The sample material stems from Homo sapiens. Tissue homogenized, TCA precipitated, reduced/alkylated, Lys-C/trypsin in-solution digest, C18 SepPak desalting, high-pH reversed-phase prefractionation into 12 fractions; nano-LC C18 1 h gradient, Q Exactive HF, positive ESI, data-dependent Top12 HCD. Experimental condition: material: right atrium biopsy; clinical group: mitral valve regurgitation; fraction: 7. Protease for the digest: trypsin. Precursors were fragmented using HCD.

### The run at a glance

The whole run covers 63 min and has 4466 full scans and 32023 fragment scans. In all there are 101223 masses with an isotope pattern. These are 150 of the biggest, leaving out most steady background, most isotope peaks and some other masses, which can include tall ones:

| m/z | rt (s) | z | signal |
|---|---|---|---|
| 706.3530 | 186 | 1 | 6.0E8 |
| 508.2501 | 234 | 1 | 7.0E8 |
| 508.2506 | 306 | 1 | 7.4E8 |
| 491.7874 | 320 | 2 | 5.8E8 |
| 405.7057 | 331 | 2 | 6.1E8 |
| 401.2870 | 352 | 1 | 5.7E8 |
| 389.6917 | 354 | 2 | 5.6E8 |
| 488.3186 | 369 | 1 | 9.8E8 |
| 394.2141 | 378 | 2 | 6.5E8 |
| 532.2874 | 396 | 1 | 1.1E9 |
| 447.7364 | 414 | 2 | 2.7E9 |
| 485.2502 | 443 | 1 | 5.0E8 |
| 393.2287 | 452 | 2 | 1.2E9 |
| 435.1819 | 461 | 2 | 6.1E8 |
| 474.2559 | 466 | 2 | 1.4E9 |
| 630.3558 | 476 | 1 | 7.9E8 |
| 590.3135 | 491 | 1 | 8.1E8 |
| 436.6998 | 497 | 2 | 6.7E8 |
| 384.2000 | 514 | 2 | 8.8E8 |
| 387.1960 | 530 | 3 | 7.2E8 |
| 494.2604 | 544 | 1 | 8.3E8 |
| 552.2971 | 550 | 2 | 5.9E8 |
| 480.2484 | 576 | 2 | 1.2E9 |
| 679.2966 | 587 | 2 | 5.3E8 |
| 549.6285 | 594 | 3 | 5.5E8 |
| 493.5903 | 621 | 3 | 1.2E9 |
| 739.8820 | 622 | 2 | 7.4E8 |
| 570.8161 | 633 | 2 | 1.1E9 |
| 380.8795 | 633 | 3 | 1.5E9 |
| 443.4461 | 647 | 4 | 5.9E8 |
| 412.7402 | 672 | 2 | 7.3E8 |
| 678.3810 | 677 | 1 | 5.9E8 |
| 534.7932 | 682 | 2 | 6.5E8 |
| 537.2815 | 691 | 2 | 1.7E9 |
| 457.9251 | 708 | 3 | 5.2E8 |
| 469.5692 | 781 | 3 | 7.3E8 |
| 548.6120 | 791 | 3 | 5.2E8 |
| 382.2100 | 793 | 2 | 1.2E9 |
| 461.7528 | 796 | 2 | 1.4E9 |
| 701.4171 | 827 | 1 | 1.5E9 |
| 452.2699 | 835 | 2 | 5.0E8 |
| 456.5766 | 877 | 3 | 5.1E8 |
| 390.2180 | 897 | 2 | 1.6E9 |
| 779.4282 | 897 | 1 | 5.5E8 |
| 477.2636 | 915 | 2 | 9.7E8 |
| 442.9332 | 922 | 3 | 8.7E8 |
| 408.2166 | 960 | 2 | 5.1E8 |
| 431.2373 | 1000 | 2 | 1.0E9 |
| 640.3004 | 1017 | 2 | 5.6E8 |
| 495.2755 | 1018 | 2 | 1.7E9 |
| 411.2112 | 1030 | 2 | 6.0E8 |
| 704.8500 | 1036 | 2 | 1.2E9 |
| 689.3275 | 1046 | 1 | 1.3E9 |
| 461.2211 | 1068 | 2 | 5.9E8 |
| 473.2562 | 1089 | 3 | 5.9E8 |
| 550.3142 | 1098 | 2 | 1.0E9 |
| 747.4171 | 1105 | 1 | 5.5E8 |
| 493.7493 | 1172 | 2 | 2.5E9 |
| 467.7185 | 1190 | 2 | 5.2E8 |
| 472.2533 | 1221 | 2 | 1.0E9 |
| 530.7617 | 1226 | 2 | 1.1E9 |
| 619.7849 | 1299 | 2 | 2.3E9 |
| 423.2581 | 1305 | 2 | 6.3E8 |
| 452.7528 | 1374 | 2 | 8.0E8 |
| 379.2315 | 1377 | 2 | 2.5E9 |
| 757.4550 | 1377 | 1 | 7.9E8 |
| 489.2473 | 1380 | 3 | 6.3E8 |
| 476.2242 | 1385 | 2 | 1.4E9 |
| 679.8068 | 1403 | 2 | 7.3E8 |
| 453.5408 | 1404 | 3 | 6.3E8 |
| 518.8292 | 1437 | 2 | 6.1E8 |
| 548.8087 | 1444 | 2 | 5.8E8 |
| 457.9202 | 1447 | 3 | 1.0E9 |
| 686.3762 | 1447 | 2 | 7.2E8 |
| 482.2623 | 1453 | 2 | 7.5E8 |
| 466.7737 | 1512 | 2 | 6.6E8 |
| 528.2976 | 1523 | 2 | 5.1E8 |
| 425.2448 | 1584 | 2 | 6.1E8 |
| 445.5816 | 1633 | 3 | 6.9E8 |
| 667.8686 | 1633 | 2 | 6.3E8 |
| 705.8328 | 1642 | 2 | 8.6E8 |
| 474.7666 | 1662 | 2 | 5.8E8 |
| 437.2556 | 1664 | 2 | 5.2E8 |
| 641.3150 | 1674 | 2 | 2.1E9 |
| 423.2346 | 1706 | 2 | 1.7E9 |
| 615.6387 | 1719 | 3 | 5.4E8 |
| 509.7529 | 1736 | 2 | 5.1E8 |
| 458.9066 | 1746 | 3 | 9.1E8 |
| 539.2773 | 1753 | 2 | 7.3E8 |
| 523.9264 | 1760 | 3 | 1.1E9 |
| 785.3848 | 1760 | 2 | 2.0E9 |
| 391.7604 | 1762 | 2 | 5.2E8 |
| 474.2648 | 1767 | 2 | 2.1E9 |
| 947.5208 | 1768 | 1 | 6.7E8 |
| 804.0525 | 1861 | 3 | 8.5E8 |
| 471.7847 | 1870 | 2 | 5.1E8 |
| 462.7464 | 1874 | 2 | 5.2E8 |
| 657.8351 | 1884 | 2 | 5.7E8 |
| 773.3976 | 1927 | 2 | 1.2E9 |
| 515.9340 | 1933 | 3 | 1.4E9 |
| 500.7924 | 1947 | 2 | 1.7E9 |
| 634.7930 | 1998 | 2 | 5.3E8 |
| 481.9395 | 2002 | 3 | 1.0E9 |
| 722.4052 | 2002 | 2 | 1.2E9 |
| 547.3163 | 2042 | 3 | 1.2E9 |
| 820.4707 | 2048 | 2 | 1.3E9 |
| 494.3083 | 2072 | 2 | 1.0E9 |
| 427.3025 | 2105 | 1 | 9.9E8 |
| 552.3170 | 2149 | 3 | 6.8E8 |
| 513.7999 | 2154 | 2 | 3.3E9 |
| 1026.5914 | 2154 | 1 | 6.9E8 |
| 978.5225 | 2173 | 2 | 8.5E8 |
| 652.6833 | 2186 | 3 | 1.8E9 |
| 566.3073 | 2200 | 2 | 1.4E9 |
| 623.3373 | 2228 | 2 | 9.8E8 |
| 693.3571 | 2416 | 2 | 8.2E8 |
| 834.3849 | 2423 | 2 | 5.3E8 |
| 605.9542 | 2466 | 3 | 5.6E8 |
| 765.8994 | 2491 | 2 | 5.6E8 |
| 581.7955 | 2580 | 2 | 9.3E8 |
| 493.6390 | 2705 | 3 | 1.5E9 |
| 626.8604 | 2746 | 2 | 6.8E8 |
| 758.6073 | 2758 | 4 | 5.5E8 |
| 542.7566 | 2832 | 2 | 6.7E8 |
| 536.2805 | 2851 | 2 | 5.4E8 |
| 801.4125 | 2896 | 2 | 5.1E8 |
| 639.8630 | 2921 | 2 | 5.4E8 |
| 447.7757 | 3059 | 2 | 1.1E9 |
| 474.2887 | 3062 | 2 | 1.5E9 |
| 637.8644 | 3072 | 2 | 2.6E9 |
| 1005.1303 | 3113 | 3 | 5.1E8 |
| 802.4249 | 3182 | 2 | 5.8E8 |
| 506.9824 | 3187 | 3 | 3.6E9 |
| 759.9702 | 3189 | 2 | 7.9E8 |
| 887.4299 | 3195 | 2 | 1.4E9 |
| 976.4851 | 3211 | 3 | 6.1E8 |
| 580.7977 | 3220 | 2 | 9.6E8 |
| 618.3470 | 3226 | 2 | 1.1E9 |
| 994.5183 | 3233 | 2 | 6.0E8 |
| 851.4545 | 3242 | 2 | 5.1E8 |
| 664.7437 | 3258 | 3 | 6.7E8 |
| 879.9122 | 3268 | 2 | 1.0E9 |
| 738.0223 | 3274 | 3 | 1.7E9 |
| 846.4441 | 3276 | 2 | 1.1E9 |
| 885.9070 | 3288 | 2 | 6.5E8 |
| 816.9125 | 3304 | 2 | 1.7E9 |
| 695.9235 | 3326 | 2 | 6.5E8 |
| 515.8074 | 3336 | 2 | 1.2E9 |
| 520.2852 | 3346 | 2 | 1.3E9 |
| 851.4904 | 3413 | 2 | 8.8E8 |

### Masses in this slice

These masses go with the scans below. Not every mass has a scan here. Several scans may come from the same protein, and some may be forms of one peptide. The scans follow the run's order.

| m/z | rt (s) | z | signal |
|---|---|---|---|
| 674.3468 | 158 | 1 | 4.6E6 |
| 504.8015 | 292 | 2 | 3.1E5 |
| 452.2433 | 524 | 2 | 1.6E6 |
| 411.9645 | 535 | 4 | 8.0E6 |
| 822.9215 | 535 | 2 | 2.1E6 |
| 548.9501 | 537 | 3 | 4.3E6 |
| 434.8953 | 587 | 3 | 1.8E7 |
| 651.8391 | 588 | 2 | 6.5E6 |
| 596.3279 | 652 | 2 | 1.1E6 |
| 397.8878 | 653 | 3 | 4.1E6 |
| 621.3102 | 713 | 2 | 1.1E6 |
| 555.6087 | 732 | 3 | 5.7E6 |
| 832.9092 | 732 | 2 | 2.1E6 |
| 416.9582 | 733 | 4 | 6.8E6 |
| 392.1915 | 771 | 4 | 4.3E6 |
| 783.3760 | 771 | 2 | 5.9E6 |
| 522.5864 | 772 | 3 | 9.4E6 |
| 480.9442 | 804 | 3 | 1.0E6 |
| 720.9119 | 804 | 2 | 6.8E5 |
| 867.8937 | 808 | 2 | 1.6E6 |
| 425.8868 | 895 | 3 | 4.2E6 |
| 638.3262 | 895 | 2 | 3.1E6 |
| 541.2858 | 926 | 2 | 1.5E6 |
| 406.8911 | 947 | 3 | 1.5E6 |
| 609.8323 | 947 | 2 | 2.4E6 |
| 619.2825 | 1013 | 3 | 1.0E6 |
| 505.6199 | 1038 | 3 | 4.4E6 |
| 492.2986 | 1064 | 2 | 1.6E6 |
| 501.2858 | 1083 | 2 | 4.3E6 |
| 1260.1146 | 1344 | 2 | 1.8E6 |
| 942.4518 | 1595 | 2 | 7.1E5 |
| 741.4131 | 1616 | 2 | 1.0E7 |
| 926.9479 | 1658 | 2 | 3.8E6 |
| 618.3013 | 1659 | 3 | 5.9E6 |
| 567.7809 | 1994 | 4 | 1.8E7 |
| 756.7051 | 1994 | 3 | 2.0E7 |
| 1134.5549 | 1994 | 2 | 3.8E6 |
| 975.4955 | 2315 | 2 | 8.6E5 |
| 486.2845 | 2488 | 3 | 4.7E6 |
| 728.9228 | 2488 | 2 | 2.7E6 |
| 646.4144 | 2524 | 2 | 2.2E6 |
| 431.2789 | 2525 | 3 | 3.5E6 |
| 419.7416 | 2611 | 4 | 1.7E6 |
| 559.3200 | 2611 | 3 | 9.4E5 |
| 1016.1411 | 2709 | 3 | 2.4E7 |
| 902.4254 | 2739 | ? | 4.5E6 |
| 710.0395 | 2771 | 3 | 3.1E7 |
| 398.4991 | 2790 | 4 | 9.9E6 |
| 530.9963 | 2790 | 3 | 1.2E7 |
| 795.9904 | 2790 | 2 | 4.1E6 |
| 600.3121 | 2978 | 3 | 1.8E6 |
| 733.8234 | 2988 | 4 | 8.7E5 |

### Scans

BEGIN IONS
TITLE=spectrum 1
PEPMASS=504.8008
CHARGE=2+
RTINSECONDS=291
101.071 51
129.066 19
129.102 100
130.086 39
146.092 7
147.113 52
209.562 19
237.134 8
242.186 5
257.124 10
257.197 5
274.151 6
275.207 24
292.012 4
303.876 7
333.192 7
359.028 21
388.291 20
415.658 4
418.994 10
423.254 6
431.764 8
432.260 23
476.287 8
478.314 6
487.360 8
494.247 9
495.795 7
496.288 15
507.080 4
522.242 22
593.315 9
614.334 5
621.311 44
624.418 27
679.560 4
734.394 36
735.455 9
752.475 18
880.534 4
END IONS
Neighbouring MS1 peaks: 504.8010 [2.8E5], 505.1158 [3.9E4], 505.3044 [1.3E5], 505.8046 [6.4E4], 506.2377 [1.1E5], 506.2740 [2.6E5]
ID: GAQQHVLKK 0.99
Protein: Ras GTPase-activating protein 1 (RASA1, P20936)
Assigned peaks: {"129.102": "y1-H2O", "147.113": "y1", "101.071": "a2", "621.311": "b6", "130.086": "y1-NH3", "734.394": "b7", "624.418": "y5", "275.207": "y2", "432.260": "y7-NH3²⁺", "522.242": "b5", "388.291": "y3", "129.066": "b2", "752.475": "y6", "496.288": "p-NH3²⁺", "257.124": "b3", "735.455": "y6-NH3", "593.315": "a6", "494.247": "a5", "487.360": "y4", "476.287": "y8²⁺", "237.134": "internal HV", "495.795": "p-H2O²⁺", "478.314": "internal HVLK", "242.186": "internal LK", "257.197": "y2-H2O", "880.534": "y7"}

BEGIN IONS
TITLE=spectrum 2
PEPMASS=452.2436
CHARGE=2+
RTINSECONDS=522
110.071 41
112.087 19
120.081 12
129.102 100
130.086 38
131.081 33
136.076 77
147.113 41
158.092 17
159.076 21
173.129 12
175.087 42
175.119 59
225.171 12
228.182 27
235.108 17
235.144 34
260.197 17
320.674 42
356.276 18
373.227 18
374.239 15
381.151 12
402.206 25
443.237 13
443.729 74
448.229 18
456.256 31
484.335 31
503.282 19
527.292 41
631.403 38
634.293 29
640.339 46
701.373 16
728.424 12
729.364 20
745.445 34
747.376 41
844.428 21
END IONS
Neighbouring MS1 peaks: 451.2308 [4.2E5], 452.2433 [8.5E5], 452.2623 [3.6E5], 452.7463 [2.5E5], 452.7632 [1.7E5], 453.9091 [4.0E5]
ID: RLGEAW[Oxidation]R 0.90
Protein: Nestin (NES, P48681)
Assigned peaks: {"443.729": "p-NH3²⁺", "175.119": "y1", "527.292": "b5", "747.376": "y6", "456.256": "b4", "634.293": "y5", "729.364": "b6", "112.087": "imm R-NH3", "448.229": "y3", "158.092": "y1-NH3", "701.373": "a6", "443.237": "p-H2O²⁺"}

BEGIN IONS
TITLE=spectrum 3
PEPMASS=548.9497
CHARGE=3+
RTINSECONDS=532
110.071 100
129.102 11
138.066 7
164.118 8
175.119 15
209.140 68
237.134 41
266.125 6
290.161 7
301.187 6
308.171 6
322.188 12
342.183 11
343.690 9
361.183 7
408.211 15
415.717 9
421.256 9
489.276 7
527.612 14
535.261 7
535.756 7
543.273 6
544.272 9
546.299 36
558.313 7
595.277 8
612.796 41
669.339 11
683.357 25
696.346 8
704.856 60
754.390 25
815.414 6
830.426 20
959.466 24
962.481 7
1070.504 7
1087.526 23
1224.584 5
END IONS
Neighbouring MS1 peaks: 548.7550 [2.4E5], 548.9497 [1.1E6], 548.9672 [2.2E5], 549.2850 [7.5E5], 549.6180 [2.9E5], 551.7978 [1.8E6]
ID: HVALHQEFHGKGER 0.99
Protein: Protein FMC1 homolog (FMC1, Q96HJ9)
Assigned peaks: {"110.071": "imm H", "209.140": "a2", "704.856": "y12²⁺", "612.796": "y10²⁺", "237.134": "b2", "546.299": "y5", "754.390": "y13²⁺", "683.357": "y6", "959.466": "y8", "1087.526": "y9", "830.426": "y7", "175.119": "y1", "408.211": "b7²⁺", "322.188": "internal ALH", "342.183": "y6²⁺", "669.339": "y11²⁺", "544.272": "y9²⁺", "343.690": "b6²⁺", "415.717": "y7²⁺", "421.256": "b4", "696.346": "y12-NH3²⁺", "535.756": "y9-NH3²⁺", "361.183": "y3", "489.276": "y4", "535.261": "y9-H2O²⁺", "1070.504": "y9-NH3", "558.313": "b5", "962.481": "b8", "290.161": "b3-H2O", "266.125": "internal HQ", "543.273": "p-NH3³⁺", "308.171": "b3", "815.414": "b7", "1224.584": "y10"}

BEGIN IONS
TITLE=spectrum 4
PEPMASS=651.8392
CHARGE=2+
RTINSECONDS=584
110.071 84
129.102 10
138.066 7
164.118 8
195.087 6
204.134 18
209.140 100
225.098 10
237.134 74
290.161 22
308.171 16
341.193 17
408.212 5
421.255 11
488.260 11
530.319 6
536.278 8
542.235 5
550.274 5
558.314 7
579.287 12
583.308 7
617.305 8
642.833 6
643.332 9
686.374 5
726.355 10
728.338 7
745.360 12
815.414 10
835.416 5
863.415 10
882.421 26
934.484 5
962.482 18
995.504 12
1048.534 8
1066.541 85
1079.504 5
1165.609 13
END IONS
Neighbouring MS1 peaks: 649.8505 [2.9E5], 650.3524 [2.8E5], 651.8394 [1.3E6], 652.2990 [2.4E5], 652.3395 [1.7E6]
Against scan 3, this peptide measures about 342.16 Da lighter. Recurring here: scan 3's b2, b3, b4, b5, b7, b7²⁺ and b8. Shifted by that mass: scan 3's y5 to 204.134 (y2 here), y6 to 341.193 (y3 here), y7 to 488.260 (y4 here), y8 to 617.305 (y5 here), y9 to 745.360 (y6 here).
ID: HVALHQEFHGK 0.99
Protein: Protein FMC1 homolog (FMC1, Q96HJ9)
Assigned peaks: {"209.140": "a2", "1066.541": "y9", "110.071": "imm H", "237.134": "b2", "882.421": "y7", "290.161": "b3-H2O", "962.482": "b8", "204.134": "y2", "341.193": "y3", "308.171": "b3", "1165.609": "y10", "995.504": "y8", "745.360": "y6", "488.260": "y4", "421.255": "b4", "129.102": "y1-H2O", "815.414": "b7", "643.332": "p-H2O²⁺ iso1", "1048.534": "y9-H2O", "617.305": "y5", "583.308": "y10²⁺", "558.314": "b5", "728.338": "y6-NH3", "195.087": "internal HG", "642.833": "p-H2O²⁺", "530.319": "a5", "686.374": "b6", "934.484": "a8", "550.274": "b9²⁺", "542.235": "internal HQEF", "408.212": "b7²⁺"}

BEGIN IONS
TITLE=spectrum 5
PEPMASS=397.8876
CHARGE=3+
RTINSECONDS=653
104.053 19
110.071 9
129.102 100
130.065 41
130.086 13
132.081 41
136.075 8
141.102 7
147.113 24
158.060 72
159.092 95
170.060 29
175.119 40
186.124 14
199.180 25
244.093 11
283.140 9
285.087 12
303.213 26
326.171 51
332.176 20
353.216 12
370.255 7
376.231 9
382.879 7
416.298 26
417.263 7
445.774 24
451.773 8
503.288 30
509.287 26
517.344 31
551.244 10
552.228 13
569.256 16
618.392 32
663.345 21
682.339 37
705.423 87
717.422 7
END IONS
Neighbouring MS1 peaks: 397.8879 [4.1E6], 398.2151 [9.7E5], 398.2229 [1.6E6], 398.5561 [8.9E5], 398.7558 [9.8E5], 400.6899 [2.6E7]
ID: WDGKSTTIKR 0.99
Protein: Fatty acid-binding protein, adipocyte (FABP4, P15090)
Assigned peaks: {"159.092": "imm W", "705.423": "y6", "175.119": "y1", "618.392": "y5", "517.344": "y4", "503.288": "y9²⁺", "303.213": "y2", "416.298": "y3", "445.774": "y8²⁺", "353.216": "y6²⁺", "417.263": "y7²⁺"}

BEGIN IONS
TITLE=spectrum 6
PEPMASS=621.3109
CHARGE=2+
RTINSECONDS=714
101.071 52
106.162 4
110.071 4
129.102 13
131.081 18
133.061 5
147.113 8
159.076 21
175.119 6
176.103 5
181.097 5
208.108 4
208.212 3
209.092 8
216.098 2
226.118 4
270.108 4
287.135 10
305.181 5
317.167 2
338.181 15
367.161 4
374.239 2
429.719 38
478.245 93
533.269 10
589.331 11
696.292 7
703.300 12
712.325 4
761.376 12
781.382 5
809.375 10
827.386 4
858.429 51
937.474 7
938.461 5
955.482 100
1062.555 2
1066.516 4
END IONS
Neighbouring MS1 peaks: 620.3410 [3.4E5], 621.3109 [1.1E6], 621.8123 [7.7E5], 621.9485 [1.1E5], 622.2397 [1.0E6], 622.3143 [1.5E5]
ID: SAQPPGN[Deamidated]SQNIK 0.95
Protein: Transforming acidic coiled-coil-containing protein 2 (TACC2, O95359)
Assigned peaks: {"955.482": "y9", "478.245": "y9²⁺", "101.071": "imm Q", "858.429": "y8", "429.719": "y8²⁺", "159.076": "b2", "131.081": "a2", "129.102": "y1-H2O", "761.376": "y7", "589.331": "y5", "533.269": "y10-H2O²⁺", "287.135": "b3", "147.113": "y1", "937.474": "y9-H2O", "938.461": "y9-NH3", "270.108": "b3-NH3", "367.161": "b4-NH3", "226.118": "internal QP", "1066.516": "y10-NH3", "374.239": "y3", "216.098": "internal SQ"}

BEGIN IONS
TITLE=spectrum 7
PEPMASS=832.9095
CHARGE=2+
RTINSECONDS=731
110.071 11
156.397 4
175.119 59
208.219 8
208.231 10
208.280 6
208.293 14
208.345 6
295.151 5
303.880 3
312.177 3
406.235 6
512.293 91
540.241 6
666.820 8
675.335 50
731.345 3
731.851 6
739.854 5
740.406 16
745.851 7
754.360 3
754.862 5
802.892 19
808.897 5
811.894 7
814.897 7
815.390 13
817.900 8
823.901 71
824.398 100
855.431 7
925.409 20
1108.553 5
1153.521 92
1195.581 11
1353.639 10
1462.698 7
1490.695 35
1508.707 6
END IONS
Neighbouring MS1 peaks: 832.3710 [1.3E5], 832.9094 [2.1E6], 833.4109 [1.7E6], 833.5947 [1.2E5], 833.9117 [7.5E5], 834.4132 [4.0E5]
ID: VSEHSGGRDLDSLHR 0.99
Protein: Thioredoxin domain-containing protein 5 (TXNDC5, Q8NBS9)
Assigned peaks: {"824.398": "p-NH3²⁺", "1153.521": "b11", "512.293": "y4", "823.901": "p-H2O²⁺", "175.119": "y1", "675.335": "y12²⁺", "1490.695": "b14", "925.409": "b9", "740.406": "y6", "110.071": "imm H", "1195.581": "y11-NH3", "1353.639": "b13", "666.820": "y12-NH3²⁺", "855.431": "y7", "1462.698": "a14", "745.851": "b14²⁺", "540.241": "b5", "731.851": "y13-NH3²⁺ iso1", "739.854": "y13²⁺", "295.151": "y2-NH3", "1108.553": "y10-NH3", "731.345": "y13-NH3²⁺", "312.177": "y2"}

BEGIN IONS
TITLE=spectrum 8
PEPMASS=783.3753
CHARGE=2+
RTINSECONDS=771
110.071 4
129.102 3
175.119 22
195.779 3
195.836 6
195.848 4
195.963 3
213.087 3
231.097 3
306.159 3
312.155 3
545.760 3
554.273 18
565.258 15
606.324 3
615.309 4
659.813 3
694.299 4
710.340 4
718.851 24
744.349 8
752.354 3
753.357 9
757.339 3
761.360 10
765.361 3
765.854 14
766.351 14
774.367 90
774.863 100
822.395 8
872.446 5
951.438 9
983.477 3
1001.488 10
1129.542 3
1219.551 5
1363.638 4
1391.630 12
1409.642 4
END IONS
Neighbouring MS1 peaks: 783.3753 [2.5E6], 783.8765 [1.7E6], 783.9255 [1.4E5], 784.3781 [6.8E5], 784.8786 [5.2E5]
ID: ETVEREKEQMMR 0.99
Protein: Ezrin (EZR, P15311)
Assigned peaks: {"774.863": "p-NH3²⁺", "774.367": "p-H2O²⁺", "718.851": "y11²⁺", "175.119": "y1", "554.273": "y8²⁺", "565.258": "y4", "1391.630": "b11", "1001.488": "b8", "951.438": "y7", "822.395": "y6", "744.349": "b6", "872.446": "b7", "1219.551": "y9-NH3", "615.309": "b5", "694.299": "y5", "1363.638": "a11", "710.340": "y11-NH3²⁺", "659.813": "y10-NH3²⁺", "545.760": "y8-NH3²⁺", "983.477": "b8-H2O", "312.155": "b3-H2O", "231.097": "b2", "213.087": "b2-H2O", "1129.542": "b9", "306.159": "y2"}

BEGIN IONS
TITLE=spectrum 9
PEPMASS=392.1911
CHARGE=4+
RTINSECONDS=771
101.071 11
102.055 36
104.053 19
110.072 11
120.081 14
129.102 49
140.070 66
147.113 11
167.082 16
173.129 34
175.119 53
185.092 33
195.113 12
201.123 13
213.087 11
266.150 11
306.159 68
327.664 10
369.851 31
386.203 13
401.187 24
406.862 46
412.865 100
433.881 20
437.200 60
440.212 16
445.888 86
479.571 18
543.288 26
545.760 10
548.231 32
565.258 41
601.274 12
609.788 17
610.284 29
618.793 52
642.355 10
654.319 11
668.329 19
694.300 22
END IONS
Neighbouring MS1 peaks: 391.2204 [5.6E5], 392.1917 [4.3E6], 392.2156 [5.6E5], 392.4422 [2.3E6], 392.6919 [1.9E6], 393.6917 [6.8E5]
Same neutral mass as scan 8, at another charge and at about the same time. Shared peaks include scan 8's y1, y2, y4 and y5.
ID: ETVEREKEQMMR 0.99
Protein: Ezrin (EZR, P15311)
Assigned peaks: {"412.865": "y9³⁺", "445.888": "y10³⁺", "306.159": "y2", "437.200": "y3", "175.119": "y1", "618.793": "y9²⁺", "565.258": "y4", "102.055": "a1", "173.129": "internal TV-CO", "548.231": "y4-NH3", "369.851": "y8³⁺", "610.284": "y9-NH3²⁺", "543.288": "internal EREK", "694.300": "y5", "668.329": "y10²⁺", "104.053": "imm M", "479.571": "y11³⁺", "609.788": "y9-H2O²⁺", "201.123": "internal TV", "386.203": "internal KEQ", "101.071": "imm Q", "213.087": "b2-H2O", "545.760": "y8-NH3²⁺"}

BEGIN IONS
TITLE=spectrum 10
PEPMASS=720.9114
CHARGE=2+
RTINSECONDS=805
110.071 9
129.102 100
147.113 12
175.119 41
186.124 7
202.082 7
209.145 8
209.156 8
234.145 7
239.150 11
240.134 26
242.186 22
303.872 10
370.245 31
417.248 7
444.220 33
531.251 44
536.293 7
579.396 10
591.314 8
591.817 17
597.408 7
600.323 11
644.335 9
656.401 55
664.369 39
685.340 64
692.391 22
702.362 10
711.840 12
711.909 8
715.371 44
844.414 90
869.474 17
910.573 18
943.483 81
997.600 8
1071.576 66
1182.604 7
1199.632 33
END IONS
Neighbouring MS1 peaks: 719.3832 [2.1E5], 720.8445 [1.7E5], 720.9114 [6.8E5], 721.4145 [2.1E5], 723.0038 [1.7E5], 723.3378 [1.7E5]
ID: LKQKVEALSPGDR 0.99
Protein: Presequence protease, mitochondrial (PITRM1, Q5JRX3)
Assigned peaks: {"844.414": "y8", "943.483": "y9", "1071.576": "y10", "531.251": "y5", "715.371": "y7", "175.119": "y1", "664.369": "y12²⁺", "1199.632": "y11", "444.220": "y4", "370.245": "b3", "242.186": "b2", "910.573": "b8", "600.323": "y11²⁺", "579.396": "b5-H2O", "644.335": "y6", "997.600": "b9", "591.314": "y11-H2O²⁺", "711.909": "p-H2O²⁺", "1182.604": "y11-NH3", "536.293": "y10²⁺", "597.408": "b5"}

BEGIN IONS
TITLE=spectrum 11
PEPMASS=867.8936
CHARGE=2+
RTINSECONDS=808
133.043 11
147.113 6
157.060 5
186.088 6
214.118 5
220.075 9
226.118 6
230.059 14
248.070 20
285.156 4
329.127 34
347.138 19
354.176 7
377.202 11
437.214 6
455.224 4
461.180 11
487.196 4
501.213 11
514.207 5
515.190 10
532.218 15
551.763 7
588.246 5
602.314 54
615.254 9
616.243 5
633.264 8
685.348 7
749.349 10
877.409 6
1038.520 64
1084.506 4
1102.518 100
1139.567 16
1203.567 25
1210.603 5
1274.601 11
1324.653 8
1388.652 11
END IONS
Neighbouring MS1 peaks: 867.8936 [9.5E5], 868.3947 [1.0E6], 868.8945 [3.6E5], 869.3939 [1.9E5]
ID: C[Carbamidomethyl]SVNATPQQM[Oxidation]PQTEK 0.99
Protein: Presequence protease, mitochondrial (PITRM1, Q5JRX3)
Assigned peaks: {"1102.518": "y9", "1038.520": "y9-CH4SO", "602.314": "y5", "329.127": "b3-H2O", "1203.567": "y10", "248.070": "b2", "347.138": "b3", "1139.567": "y10-CH4SO", "532.218": "b5", "230.059": "b2-H2O", "501.213": "internal PQQM[Oxidation]", "133.043": "a1", "1388.652": "y12", "377.202": "y3", "1274.601": "y11", "461.180": "b4", "515.190": "b5-NH3", "749.349": "y6", "220.075": "a2", "615.254": "b6-H2O", "1324.653": "y12-CH4SO", "633.264": "b6", "551.763": "y9²⁺", "354.176": "internal PQQ", "685.348": "y6-CH4SO", "147.113": "y1", "877.409": "y7", "186.088": "internal NA", "226.118": "internal PQ", "1210.603": "y11-CH4SO", "214.118": "internal VN", "514.207": "b5-H2O", "616.243": "b6-NH3", "455.224": "internal TPQQ", "1084.506": "y9-H2O", "285.156": "internal VNA"}

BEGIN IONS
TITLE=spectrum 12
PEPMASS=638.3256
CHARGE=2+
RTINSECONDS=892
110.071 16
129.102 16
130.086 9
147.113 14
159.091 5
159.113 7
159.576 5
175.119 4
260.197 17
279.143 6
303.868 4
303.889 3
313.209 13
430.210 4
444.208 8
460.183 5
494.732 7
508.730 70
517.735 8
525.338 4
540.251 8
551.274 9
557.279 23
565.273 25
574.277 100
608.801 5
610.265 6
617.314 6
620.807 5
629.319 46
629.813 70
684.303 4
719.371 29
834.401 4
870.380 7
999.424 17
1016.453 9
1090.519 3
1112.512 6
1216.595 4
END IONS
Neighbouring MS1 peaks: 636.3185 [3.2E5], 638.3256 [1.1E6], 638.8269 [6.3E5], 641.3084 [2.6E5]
ID: RREDSGWELK 0.99
Protein: Thiamine-triphosphatase (THTPA, Q9BU02)
Assigned peaks: {"508.730": "b8²⁺", "629.813": "p-NH3²⁺", "629.319": "p-H2O²⁺", "719.371": "y6", "565.273": "b9²⁺", "557.279": "b4", "999.424": "b8-NH3", "260.197": "y2", "129.102": "y1-H2O", "147.113": "y1", "313.209": "b2", "1016.453": "b8", "551.274": "y9-H2O²⁺", "130.086": "y1-NH3", "444.208": "b7²⁺", "540.251": "b4-NH3", "870.380": "b7-NH3", "1112.512": "b9-NH3", "159.091": "imm W", "460.183": "internal SGWE", "684.303": "b6-NH3", "834.401": "y7"}

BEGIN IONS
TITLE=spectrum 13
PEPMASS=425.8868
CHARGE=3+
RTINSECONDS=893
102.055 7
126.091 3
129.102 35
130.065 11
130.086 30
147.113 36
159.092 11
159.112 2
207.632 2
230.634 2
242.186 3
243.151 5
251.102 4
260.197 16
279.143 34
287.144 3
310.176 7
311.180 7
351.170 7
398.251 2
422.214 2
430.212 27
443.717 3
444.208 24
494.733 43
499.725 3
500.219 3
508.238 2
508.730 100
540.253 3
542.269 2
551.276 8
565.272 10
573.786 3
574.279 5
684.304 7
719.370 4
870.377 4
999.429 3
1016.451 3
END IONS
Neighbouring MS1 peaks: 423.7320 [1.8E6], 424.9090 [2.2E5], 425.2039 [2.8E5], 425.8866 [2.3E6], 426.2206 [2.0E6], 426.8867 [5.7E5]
Same neutral mass as scan 12, in a different charge state and at about the same time. The peaks in common include scan 12's b7²⁺, b8, b8²⁺, b9²⁺, y1, y2 and y6.
ID: RREDSGWELK 0.99
Protein: Thiamine-triphosphatase (THTPA, Q9BU02)
Assigned peaks: {"508.730": "b8²⁺", "147.113": "y1", "129.102": "y1-H2O", "279.143": "b4²⁺", "130.086": "y1-NH3", "444.208": "b7²⁺", "260.197": "y2", "159.092": "imm W", "565.272": "b9²⁺", "351.170": "b6²⁺", "684.304": "b6-NH3", "102.055": "imm E", "870.377": "b7-NH3", "719.370": "y6", "1016.451": "b8", "540.253": "b4-NH3", "500.219": "b8-NH3²⁺", "999.429": "b8-NH3", "242.186": "y2-H2O", "499.725": "b8-H2O²⁺"}

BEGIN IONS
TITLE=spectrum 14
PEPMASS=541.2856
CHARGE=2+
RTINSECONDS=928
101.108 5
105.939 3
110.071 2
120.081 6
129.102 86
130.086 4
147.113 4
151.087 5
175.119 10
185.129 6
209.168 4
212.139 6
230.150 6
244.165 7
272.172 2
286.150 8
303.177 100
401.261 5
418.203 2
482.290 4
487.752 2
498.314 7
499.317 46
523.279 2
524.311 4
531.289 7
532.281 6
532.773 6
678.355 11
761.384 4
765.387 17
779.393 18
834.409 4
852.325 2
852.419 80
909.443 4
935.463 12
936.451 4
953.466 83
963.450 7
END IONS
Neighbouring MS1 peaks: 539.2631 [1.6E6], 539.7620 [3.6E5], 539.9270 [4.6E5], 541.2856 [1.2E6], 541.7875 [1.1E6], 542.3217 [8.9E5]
ID: KTSSFLDQR 0.99
Protein: Endothelin-converting enzyme 1 (ECE1, P42892)
Assigned peaks: {"303.177": "y2", "953.466": "y8", "852.419": "y7", "779.393": "b7", "765.387": "y6", "935.463": "y8-H2O", "678.355": "y5", "175.119": "y1", "286.150": "y2-NH3", "531.289": "y4", "532.281": "p-H2O²⁺", "212.139": "b2-H2O", "532.773": "p-NH3²⁺", "120.081": "imm F", "230.150": "b2", "101.108": "a1", "761.384": "b7-H2O", "834.409": "y7-H2O", "418.203": "y3"}

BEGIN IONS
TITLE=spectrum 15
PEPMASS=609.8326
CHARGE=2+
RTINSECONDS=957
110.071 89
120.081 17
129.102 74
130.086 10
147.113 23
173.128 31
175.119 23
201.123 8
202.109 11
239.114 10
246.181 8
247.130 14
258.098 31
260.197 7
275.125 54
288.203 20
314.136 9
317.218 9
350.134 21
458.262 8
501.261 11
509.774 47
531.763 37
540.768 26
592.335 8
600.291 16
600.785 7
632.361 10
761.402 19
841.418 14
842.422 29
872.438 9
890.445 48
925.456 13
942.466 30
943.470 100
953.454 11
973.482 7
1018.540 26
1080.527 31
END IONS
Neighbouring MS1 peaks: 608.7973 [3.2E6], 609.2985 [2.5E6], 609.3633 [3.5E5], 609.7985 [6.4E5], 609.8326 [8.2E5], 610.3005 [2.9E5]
ID: SLKEESVEAVK 0.99
Protein: Nestin (NES, P48681)
Assigned peaks: {"129.102": "y1-H2O", "890.445": "y8", "509.774": "y9²⁺", "173.128": "a2", "1018.540": "y9", "147.113": "y1", "761.402": "y7", "501.261": "y9-NH3²⁺", "130.086": "y1-NH3", "632.361": "y6", "872.438": "y8-H2O", "317.218": "y3", "201.123": "b2", "458.262": "b4", "246.181": "y2", "973.482": "b9"}

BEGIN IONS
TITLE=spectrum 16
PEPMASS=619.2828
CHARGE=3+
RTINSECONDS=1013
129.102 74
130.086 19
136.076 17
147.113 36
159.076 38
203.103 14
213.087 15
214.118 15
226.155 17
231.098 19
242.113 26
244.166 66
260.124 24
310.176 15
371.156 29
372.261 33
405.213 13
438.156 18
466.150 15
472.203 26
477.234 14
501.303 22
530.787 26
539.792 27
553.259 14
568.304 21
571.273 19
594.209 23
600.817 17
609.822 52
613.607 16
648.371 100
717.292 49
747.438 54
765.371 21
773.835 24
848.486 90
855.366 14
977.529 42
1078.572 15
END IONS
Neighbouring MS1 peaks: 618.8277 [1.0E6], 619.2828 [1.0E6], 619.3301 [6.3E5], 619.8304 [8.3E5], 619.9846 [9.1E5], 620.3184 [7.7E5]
ID: [Gln->pyro-Glu]-QC[Carbamidomethyl]GHQISAC[Carbamidomethyl]HRDIYK 0.90
Protein: Plasma kallikrein (KLKB1, P03952)
Assigned peaks: {"129.102": "y1-H2O", "717.292": "b12²⁺", "147.113": "y1", "773.835": "b13²⁺", "594.209": "b5", "130.086": "y1-NH3", "438.156": "a4", "136.076": "imm Y", "613.607": "p-NH3³⁺", "310.176": "y2", "466.150": "b4", "855.366": "b14²⁺"}
Probably co-isolated: TGTETVFEKPK (2+, m/z 618.83): b2 159.076, y2 244.166, b3 260.124, y3 372.261, y4 501.303, y5 648.371, y6 747.438, y7 848.486, y8 977.529, y9 1078.572

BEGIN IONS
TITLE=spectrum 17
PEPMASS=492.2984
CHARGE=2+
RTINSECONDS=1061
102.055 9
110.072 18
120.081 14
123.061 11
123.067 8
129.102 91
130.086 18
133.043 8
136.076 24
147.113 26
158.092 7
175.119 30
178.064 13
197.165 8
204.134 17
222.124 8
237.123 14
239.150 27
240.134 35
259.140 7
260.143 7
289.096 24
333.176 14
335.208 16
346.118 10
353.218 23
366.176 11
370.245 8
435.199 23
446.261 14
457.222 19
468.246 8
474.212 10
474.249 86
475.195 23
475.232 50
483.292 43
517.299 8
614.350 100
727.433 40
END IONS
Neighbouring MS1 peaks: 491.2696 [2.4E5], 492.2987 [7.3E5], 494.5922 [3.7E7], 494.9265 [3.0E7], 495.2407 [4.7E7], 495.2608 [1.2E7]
ID: QKLPALGEK 0.99
Protein: Transforming acidic coiled-coil-containing protein 2 (TACC2, O95359)
Assigned peaks: {"614.350": "y6", "129.102": "y1-H2O", "483.292": "p-H2O²⁺", "727.433": "y7", "240.134": "b2-NH3", "239.150": "b2-H2O", "147.113": "y1", "353.218": "b3-NH3", "130.086": "y1-NH3", "333.176": "y3", "446.261": "y4", "102.055": "imm E", "517.299": "y5", "370.245": "b3", "468.246": "internal PALGE"}

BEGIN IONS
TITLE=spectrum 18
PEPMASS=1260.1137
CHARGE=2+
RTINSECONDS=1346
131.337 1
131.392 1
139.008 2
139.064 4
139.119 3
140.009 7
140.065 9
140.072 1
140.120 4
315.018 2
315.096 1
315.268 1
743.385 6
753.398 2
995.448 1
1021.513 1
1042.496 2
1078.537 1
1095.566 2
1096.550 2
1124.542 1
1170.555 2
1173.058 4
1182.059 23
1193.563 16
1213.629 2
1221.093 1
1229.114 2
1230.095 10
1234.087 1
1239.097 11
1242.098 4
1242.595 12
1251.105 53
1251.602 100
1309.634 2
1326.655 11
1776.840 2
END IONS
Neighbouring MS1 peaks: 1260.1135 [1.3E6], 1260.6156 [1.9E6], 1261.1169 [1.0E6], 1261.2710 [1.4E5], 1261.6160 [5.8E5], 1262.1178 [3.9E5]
ID: GASGPAGVRGPNGDAGRP[Oxidation]GEP[Oxidation]GLMGPR 0.20; or GASGPAGVRGPNGDAGRP[Oxidation]GEPGLM[Oxidation]GPR 0.15
These differ only in where the modification sits.
Protein: Collagen alpha-2(I) chain (COL1A2, P08123), if the peptide is right
Assigned peaks (first sequence): {"1251.602": "p-NH3²⁺", "1251.105": "p-H2O²⁺", "1193.563": "b14", "1326.655": "y13", "743.385": "y7", "1173.058": "b26²⁺", "753.398": "b9", "1042.496": "y10", "1776.840": "b20", "1309.634": "y13-NH3", "1021.513": "b12", "1078.537": "b13"}

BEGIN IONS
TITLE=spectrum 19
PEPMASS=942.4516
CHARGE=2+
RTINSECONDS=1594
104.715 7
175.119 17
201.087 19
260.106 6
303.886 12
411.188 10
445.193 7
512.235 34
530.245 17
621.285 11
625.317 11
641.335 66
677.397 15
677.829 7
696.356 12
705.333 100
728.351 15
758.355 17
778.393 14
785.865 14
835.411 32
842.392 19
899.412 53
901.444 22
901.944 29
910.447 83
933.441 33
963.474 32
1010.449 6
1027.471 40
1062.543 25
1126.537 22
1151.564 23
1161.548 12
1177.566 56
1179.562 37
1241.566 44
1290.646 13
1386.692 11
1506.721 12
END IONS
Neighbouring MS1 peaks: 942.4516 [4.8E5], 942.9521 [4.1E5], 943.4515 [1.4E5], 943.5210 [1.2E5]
ID: EALDTIDVQGHPQTGM[Oxidation]R 0.99
Protein: Transforming acidic coiled-coil-containing protein 2 (TACC2, O95359)
Assigned peaks: {"705.333": "y6", "910.447": "p-CH4SO²⁺", "641.335": "y6-CH4SO", "1177.566": "y11-CH4SO", "899.412": "y8", "1241.566": "y11", "1027.471": "y9", "1179.562": "b11", "512.235": "b5-H2O", "933.441": "p-H2O²⁺", "963.474": "y9-CH4SO", "835.411": "y8-CH4SO", "1062.543": "y10-CH4SO", "1151.564": "a11", "1126.537": "y10", "201.087": "b2", "842.392": "y7", "530.245": "b5", "758.355": "b7", "175.119": "y1", "728.351": "y13²⁺", "778.393": "y7-CH4SO", "785.865": "y14²⁺", "1290.646": "y12-CH4SO", "1161.548": "b11-H2O", "696.356": "y13-CH4SO²⁺", "1506.721": "y14-CH4SO", "621.285": "y11²⁺", "625.317": "b6-H2O", "411.188": "b4-H2O", "677.829": "y12²⁺", "445.193": "internal DTID", "1010.449": "y9-NH3"}

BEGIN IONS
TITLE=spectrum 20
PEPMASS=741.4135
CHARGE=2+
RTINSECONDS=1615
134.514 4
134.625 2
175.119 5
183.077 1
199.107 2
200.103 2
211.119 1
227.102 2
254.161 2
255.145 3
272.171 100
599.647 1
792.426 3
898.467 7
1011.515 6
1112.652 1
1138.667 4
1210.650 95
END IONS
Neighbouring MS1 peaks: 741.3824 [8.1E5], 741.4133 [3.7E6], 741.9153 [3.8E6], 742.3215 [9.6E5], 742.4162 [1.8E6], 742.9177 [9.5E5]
ID: ARQQVASLIGADPR 0.60
Protein: Cysteine desulfurase (NFS1, Q9Y697), if the peptide is right
Assigned peaks: {"272.171": "y2", "1210.650": "b12", "175.119": "y1", "255.145": "y2-NH3", "254.161": "y2-H2O", "211.119": "b2-NH3"}

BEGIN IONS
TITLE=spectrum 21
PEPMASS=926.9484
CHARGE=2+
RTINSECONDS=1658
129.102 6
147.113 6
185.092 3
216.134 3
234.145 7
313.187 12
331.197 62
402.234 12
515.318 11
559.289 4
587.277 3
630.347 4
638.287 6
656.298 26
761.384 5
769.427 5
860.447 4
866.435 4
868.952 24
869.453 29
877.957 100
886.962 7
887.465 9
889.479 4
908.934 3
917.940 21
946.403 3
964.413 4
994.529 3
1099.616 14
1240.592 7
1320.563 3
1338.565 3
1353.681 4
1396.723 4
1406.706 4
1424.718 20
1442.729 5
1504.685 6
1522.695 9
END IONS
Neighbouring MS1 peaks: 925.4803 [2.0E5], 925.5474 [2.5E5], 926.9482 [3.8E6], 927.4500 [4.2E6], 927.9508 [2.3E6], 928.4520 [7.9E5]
ID: ETERAS[Phospho]PIKMDLAPSK 0.99
Protein: Microtubule-associated protein 4 (MAP4, P27816)
Assigned peaks: {"877.957": "p-H3PO4²⁺", "331.197": "y3", "656.298": "b6-H3PO4", "917.940": "p-H2O²⁺", "1424.718": "b13-H3PO4", "1099.616": "y10", "313.187": "y3-H2O", "402.234": "y4", "515.318": "y5", "1522.695": "b13", "1240.592": "b11-H3PO4", "234.145": "y2", "1504.685": "b13-H2O", "147.113": "y1", "129.102": "y1-H2O", "761.384": "y7", "630.347": "y6", "964.413": "b8", "866.435": "b8-H3PO4", "1353.681": "b12-H3PO4", "889.479": "y8", "994.529": "b9-H3PO4", "1338.565": "b11", "587.277": "b5", "216.134": "y2-H2O", "1320.563": "b11-H2O", "185.092": "internal PS", "946.403": "b8-H2O"}

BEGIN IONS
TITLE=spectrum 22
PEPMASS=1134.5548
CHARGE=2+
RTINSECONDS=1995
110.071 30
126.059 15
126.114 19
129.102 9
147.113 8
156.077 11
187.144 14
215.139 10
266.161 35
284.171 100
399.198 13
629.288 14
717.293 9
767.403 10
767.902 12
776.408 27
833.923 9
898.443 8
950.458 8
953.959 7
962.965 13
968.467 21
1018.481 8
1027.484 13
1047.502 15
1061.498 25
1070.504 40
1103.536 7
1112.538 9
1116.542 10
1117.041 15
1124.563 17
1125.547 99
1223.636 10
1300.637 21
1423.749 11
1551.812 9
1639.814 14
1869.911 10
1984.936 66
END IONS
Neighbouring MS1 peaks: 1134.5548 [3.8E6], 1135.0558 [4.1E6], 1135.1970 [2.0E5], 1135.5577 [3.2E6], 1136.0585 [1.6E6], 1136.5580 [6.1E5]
ID: TLEEEDQSIVRPLETEN[Deamidated]HK 0.99
Protein: Nestin (NES, P48681)
Assigned peaks: {"284.171": "y2", "1125.547": "p-H2O²⁺", "1984.936": "b17", "266.161": "y2-H2O", "110.071": "imm H", "776.408": "y13²⁺", "1061.498": "b18²⁺", "968.467": "y8", "1300.637": "b11", "1124.563": "y9", "1639.814": "b14", "187.144": "a2", "629.288": "y5", "399.198": "y3", "962.965": "y16²⁺", "1027.484": "y17²⁺", "767.902": "y13-NH3²⁺", "1423.749": "y12", "1223.636": "y10", "215.139": "b2", "1869.911": "b16", "767.403": "y13-H2O²⁺", "1551.812": "y13", "717.293": "b6", "129.102": "y1-H2O", "833.923": "y14²⁺", "1018.481": "y17-H2O²⁺", "147.113": "y1", "950.458": "y8-H2O", "898.443": "y15²⁺", "953.959": "y16-H2O²⁺"}

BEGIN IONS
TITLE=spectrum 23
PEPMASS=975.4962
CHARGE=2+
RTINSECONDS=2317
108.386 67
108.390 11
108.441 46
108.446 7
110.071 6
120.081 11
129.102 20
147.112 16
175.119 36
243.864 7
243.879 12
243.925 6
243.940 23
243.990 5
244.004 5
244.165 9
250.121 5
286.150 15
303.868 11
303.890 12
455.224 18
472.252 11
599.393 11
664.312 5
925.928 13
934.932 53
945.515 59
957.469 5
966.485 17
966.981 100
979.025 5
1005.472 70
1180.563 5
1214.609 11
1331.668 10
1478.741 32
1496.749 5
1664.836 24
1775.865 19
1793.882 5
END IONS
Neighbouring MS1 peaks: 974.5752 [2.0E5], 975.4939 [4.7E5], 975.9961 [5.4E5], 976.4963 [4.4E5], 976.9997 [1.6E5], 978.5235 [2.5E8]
ID: REPAPNAPGDIAAAFPAER 0.90
Protein: Transforming acidic coiled-coil-containing protein 2 (TACC2, O95359)
Assigned peaks: {"966.981": "p-NH3²⁺", "1005.472": "b10", "945.515": "y9", "175.119": "y1", "1478.741": "b15", "1664.836": "y17", "1775.865": "b18", "455.224": "y4-NH3", "966.485": "p-H2O²⁺", "286.150": "b2", "1214.609": "y12", "472.252": "y4", "120.081": "imm F", "1331.668": "b14", "1496.749": "y15", "1793.882": "y18"}

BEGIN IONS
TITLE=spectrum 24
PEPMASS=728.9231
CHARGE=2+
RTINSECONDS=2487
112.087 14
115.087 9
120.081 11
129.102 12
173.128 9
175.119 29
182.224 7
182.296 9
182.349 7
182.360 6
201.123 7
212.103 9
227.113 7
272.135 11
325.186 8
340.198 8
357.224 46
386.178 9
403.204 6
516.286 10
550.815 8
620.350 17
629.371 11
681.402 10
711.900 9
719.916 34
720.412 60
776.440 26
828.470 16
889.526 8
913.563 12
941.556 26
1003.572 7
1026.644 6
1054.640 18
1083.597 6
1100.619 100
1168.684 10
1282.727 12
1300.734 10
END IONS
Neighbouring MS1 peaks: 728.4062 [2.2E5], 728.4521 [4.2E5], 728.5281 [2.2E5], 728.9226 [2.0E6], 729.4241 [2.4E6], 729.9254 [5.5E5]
ID: LSRPNIFILNNR 0.99
Protein: Mitofusin-2 (MFN2, O95140)
Assigned peaks: {"1100.619": "y9", "720.412": "p-NH3²⁺", "357.224": "b3", "719.916": "p-H2O²⁺", "175.119": "y1", "776.440": "y6", "941.556": "b8", "1054.640": "b9", "620.350": "y10-NH3²⁺", "828.470": "b7", "112.087": "imm R-NH3", "1282.727": "b11", "913.563": "a8", "272.135": "y2-NH3", "120.081": "imm F", "629.371": "y5", "681.402": "b6", "1168.684": "b10", "516.286": "y4", "212.103": "internal PN", "386.178": "y3-NH3", "173.128": "a2", "550.815": "y9²⁺", "340.198": "b3-NH3", "889.526": "y7", "325.186": "internal PNI", "201.123": "b2", "1003.572": "y8", "1026.644": "a9", "403.204": "y3", "1083.597": "y9-NH3"}

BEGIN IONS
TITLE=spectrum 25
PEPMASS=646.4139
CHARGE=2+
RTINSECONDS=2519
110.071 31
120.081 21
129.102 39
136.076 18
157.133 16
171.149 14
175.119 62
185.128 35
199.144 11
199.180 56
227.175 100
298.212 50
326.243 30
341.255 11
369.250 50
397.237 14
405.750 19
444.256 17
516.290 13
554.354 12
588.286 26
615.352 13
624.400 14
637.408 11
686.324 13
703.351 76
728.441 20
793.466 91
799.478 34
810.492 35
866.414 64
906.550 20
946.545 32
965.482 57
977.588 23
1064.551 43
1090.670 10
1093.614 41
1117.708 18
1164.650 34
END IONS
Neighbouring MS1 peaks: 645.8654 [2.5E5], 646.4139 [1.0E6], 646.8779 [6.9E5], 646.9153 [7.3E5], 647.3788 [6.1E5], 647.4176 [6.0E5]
ID: ALLALPIRPATR 0.99
Protein: Retrotransposon Gag-like protein 8C (RTL8C, A6ZKI3)
Assigned peaks: {"793.466": "y7-NH3", "175.119": "y1", "369.250": "b4", "298.212": "b3", "185.128": "b2", "810.492": "y7", "977.588": "y9-NH3", "906.550": "y8-NH3", "405.750": "y7²⁺", "1117.708": "b11", "444.256": "y4", "157.133": "a2", "397.237": "y7-NH3²⁺", "554.354": "y10²⁺", "341.255": "a4", "637.408": "p-H2O²⁺", "1090.670": "y10-NH3"}
Probably co-isolated: KAFFALVANGVR (2+, m/z 646.88): y5 516.290, y6 615.352, y7 728.441, y8 799.478, y9 946.545, y10 1093.614, y11 1164.650

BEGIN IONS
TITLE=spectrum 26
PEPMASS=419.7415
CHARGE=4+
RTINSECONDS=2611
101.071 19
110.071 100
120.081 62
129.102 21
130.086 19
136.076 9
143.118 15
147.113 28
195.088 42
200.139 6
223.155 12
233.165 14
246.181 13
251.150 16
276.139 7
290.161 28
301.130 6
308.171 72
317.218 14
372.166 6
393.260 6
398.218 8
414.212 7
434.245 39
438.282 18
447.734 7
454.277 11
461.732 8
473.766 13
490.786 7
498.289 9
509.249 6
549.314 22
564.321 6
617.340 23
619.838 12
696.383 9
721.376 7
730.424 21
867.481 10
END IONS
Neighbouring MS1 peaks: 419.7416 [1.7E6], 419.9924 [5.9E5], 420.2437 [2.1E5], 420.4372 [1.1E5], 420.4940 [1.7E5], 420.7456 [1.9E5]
ID: HGILQFLHIYHAVK 0.99
Protein: Glutamate--cysteine ligase catalytic subunit (GCLC, P48506)
Assigned peaks: {"110.071": "imm H", "308.171": "b3", "120.081": "imm F", "195.088": "b2", "434.245": "y7²⁺", "290.161": "b3-H2O", "147.113": "y1", "617.340": "y5", "549.314": "b5", "129.102": "y1-H2O", "730.424": "y6", "101.071": "imm Q", "130.086": "y1-NH3", "251.150": "internal LH", "317.218": "y3", "473.766": "b8²⁺", "246.181": "y2", "223.155": "internal LH-CO", "619.838": "y10-NH3²⁺", "454.277": "y4", "867.481": "y7", "136.076": "imm Y", "696.383": "b6", "398.218": "internal FLH", "414.212": "internal HIY", "490.786": "y8²⁺", "372.166": "internal YHA", "564.321": "y9²⁺", "301.130": "internal YH"}

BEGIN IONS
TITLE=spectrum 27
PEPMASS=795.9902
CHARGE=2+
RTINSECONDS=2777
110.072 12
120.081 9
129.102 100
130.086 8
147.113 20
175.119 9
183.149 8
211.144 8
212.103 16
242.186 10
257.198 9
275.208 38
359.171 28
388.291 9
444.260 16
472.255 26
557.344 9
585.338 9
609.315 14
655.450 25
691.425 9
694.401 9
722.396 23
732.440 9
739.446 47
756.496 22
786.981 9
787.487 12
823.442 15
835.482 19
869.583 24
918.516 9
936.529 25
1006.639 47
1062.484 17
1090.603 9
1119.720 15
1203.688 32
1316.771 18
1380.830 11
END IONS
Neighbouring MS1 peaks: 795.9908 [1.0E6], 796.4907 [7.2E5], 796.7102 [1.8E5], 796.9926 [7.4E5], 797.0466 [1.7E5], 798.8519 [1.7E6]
ID: IPNFLHLTPVAIKK 0.99
Protein: Small ribosomal subunit protein mS35 (MRPS35, P82673)
Assigned peaks: {"129.102": "y1-H2O", "1006.639": "y9", "739.446": "y13²⁺", "275.208": "y2", "1203.688": "b11", "359.171": "internal PNF", "472.255": "b4", "655.450": "y6", "936.529": "b8", "869.583": "y8", "722.396": "b6", "756.496": "y7", "147.113": "y1", "835.482": "b7", "1316.771": "b12", "212.103": "internal PN", "444.260": "a4", "1119.720": "y10", "609.315": "internal PNFLH", "787.487": "p-H2O²⁺ iso1", "110.072": "imm H", "1380.830": "y12", "242.186": "internal IK", "388.291": "y3", "918.516": "b8-H2O", "585.338": "b5", "557.344": "a5", "694.401": "a6", "786.981": "p-H2O²⁺", "257.198": "y2-H2O", "120.081": "imm F", "211.144": "b2", "130.086": "y1-NH3", "183.149": "a2"}

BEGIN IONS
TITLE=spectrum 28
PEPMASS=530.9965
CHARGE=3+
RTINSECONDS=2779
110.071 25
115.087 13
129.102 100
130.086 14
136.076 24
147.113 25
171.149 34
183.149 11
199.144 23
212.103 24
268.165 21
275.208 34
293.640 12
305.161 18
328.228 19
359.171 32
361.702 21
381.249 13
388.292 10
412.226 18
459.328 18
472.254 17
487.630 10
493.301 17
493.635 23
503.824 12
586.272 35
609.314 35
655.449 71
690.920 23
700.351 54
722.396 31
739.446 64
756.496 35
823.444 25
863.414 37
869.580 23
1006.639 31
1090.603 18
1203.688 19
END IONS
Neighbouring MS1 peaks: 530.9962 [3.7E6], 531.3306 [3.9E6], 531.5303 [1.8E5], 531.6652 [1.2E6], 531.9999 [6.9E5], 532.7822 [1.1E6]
The same neutral mass as scan 27, in a different charge state and at about the same time. The peaks in common include that scan's y1, y2, y3, y6, y7, y8, y9 and y13²⁺.
ID: IPNFLHLTPVAIKK 0.99
Protein: Small ribosomal subunit protein mS35 (MRPS35, P82673)
Assigned peaks: {"129.102": "y1-H2O", "655.449": "y6", "739.446": "y13²⁺", "756.496": "y7", "609.314": "internal PNFLH", "275.208": "y2", "359.171": "internal PNF", "1006.639": "y9", "722.396": "b6", "147.113": "y1", "110.071": "imm H", "212.103": "internal PN", "493.635": "y13³⁺ iso1", "869.580": "y8", "690.920": "y12²⁺", "361.702": "b6²⁺", "268.165": "internal PVA", "1203.688": "b11", "328.228": "y6²⁺", "459.328": "y4", "472.254": "b4", "493.301": "y13³⁺", "130.086": "y1-NH3", "381.249": "internal PVAI", "503.824": "y9²⁺", "183.149": "a2", "388.292": "y3"}

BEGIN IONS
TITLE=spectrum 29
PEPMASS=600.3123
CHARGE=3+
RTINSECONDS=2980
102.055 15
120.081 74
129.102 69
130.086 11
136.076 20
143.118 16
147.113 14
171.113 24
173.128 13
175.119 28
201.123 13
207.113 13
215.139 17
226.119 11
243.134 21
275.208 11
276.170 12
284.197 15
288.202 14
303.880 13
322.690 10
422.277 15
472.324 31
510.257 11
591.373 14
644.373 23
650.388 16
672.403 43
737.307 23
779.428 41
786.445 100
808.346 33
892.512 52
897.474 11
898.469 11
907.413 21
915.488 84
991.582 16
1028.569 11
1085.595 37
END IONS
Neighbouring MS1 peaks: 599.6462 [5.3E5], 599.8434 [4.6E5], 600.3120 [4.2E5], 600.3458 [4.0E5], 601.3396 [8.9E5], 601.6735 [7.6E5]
ID: DKSYQDAVLEDIFKK 0.99
Protein: Peptidyl-prolyl cis-trans isomerase FKBP7 (FKBP7, Q9Y680)
Assigned peaks: {"120.081": "imm F", "129.102": "y1-H2O", "892.512": "y7", "779.428": "y6", "808.346": "b7", "737.307": "b6", "907.413": "b8", "136.076": "imm Y", "650.388": "y5", "991.582": "y8", "284.197": "internal AVL", "422.277": "y3", "102.055": "imm E", "147.113": "y1", "275.208": "y2", "226.119": "b2-H2O", "130.086": "y1-NH3"}

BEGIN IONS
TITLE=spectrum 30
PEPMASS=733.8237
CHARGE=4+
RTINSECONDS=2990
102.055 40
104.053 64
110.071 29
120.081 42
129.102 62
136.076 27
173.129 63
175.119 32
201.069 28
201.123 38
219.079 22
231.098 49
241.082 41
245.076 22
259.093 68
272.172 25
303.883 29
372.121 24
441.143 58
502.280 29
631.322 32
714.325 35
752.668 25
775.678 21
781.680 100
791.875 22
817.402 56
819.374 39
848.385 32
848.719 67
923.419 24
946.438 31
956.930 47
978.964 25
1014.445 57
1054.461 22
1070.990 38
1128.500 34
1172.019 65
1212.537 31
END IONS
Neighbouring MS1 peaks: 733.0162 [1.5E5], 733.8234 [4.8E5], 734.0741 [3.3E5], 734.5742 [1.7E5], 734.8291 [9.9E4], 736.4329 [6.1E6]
ID: EEMSLSDLN[Deamidated]SQDRVDHEEWEMVPR 0.98
Protein: Starch-binding domain-containing protein 1 (STBD1, O95210)
Assigned peaks: {"781.680": "y19³⁺", "259.093": "b2", "848.719": "y21³⁺ iso1", "1172.019": "y19²⁺", "104.053": "imm M", "173.129": "internal SL-CO", "1014.445": "y16²⁺", "817.402": "y6", "231.098": "a2", "956.930": "y15²⁺", "241.082": "b2-H2O", "102.055": "a1", "819.374": "y20³⁺", "1070.990": "y17²⁺", "201.123": "internal SL", "714.325": "y17³⁺", "1128.500": "y18²⁺", "175.119": "y1", "848.385": "y21³⁺", "631.322": "y5", "946.438": "y7", "1212.537": "y9", "110.071": "imm H", "502.280": "y4", "201.069": "internal MS-H2O", "272.172": "y2", "752.668": "y18³⁺", "372.121": "b3-H2O", "791.875": "y12²⁺", "219.079": "internal MS"}

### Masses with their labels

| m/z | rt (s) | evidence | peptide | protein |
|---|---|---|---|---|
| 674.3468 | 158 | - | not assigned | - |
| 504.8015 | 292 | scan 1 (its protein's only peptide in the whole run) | GAQQHVLKK | RASA1 (rests on one peptide) |
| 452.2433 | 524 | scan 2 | RLGEAW[Oxidation]R | NES |
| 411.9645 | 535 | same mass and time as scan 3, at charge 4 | HVALHQEFHGKGER | FMC1 |
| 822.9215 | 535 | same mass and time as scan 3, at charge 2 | HVALHQEFHGKGER | FMC1 |
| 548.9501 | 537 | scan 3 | HVALHQEFHGKGER | FMC1 |
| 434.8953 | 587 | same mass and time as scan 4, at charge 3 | HVALHQEFHGK | FMC1 |
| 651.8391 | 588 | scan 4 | HVALHQEFHGK | FMC1 |
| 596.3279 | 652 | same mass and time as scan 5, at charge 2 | WDGKSTTIKR | FABP4 |
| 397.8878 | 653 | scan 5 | WDGKSTTIKR | FABP4 |
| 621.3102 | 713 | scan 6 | SAQPPGN[Deamidated]SQNIK | TACC2 |
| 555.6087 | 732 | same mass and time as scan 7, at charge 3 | VSEHSGGRDLDSLHR | TXNDC5 |
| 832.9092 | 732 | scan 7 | VSEHSGGRDLDSLHR | TXNDC5 |
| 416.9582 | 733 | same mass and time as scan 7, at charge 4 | VSEHSGGRDLDSLHR | TXNDC5 |
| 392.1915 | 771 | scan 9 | ETVEREKEQMMR | EZR |
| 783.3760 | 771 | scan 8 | ETVEREKEQMMR | EZR |
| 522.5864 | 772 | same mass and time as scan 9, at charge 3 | ETVEREKEQMMR | EZR |
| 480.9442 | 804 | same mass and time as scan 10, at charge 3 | LKQKVEALSPGDR | PITRM1 |
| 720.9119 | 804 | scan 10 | LKQKVEALSPGDR | PITRM1 |
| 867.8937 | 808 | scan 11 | C[Carbamidomethyl]SVNATPQQM[Oxidation]PQTEK | PITRM1 |
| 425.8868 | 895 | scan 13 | RREDSGWELK | THTPA |
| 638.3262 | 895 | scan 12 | RREDSGWELK | THTPA |
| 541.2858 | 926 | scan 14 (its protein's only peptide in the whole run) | KTSSFLDQR | ECE1 (rests on one peptide) |
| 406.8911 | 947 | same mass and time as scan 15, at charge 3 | SLKEESVEAVK | NES |
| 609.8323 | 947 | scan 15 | SLKEESVEAVK | NES |
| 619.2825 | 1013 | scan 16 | [Gln->pyro-Glu]-QC[Carbamidomethyl]GHQISAC[Carbamidomethyl]HRDIYK | KLKB1 |
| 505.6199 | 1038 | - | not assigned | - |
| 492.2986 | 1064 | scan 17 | QKLPALGEK | TACC2 |
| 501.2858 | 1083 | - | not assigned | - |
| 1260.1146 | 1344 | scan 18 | GASGPAGVRGPNGDAGRP[Oxidation]GEP[Oxidation]GLMGPR (only a guess) | COL1A2, if the peptide is right |
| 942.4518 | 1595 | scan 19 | EALDTIDVQGHPQTGM[Oxidation]R | TACC2 |
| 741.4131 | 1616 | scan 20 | ARQQVASLIGADPR (uncertain) | NFS1, if the peptide is right |
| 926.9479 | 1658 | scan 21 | ETERAS[Phospho]PIKMDLAPSK | MAP4 |
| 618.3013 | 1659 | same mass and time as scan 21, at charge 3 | ETERAS[Phospho]PIKMDLAPSK | MAP4 |
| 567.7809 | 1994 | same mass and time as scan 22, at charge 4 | TLEEEDQSIVRPLETEN[Deamidated]HK | NES |
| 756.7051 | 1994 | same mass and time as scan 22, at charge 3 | TLEEEDQSIVRPLETEN[Deamidated]HK | NES |
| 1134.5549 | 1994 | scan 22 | TLEEEDQSIVRPLETEN[Deamidated]HK | NES |
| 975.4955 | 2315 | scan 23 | REPAPNAPGDIAAAFPAER | TACC2 |
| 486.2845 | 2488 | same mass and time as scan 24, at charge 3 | LSRPNIFILNNR | MFN2 |
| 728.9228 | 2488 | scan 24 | LSRPNIFILNNR | MFN2 |
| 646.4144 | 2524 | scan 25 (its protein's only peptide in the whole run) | ALLALPIRPATR | RTL8C (rests on one peptide) |
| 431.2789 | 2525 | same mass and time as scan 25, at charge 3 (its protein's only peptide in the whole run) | ALLALPIRPATR | RTL8C (rests on one peptide) |
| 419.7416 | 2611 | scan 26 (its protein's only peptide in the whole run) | HGILQFLHIYHAVK | GCLC (rests on one peptide) |
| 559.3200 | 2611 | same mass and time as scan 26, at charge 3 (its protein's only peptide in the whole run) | HGILQFLHIYHAVK | GCLC (rests on one peptide) |
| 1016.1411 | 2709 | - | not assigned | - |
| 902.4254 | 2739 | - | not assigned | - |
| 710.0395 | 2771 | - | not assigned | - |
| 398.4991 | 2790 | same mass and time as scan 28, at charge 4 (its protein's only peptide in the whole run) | IPNFLHLTPVAIKK | MRPS35 (rests on one peptide) |
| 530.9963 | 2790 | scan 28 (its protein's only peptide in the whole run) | IPNFLHLTPVAIKK | MRPS35 (rests on one peptide) |
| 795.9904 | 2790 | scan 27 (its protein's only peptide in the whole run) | IPNFLHLTPVAIKK | MRPS35 (rests on one peptide) |
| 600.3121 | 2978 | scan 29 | DKSYQDAVLEDIFKK | FKBP7 |
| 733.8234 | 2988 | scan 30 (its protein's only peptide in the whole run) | EEMSLSDLN[Deamidated]SQDRVDHEEWEMVPR | STBD1 (rests on one peptide) |

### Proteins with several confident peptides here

- Scans 2, 15 and 22: 3 peptides of Nestin (NES, P48681). These scans cover residues 181-187, 724-742 and 809-819 of its 1621 residues.
- Scans 3 and 4: 2 peptides of Protein FMC1 homolog (FMC1, Q96HJ9). These scans cover residues 76-89 of its 113 residues.
- Scans 6, 17, 19 and 23: 4 peptides of Transforming acidic coiled-coil-containing protein 2 (TACC2, O95359). These scans cover residues 21-32, 140-158, 365-381 and 939-947 of its 2948 residues.
- Scans 10 and 11: 2 peptides of Presequence protease, mitochondrial (PITRM1, Q5JRX3). These scans cover residues 522-534 and 780-794 of its 1037 residues.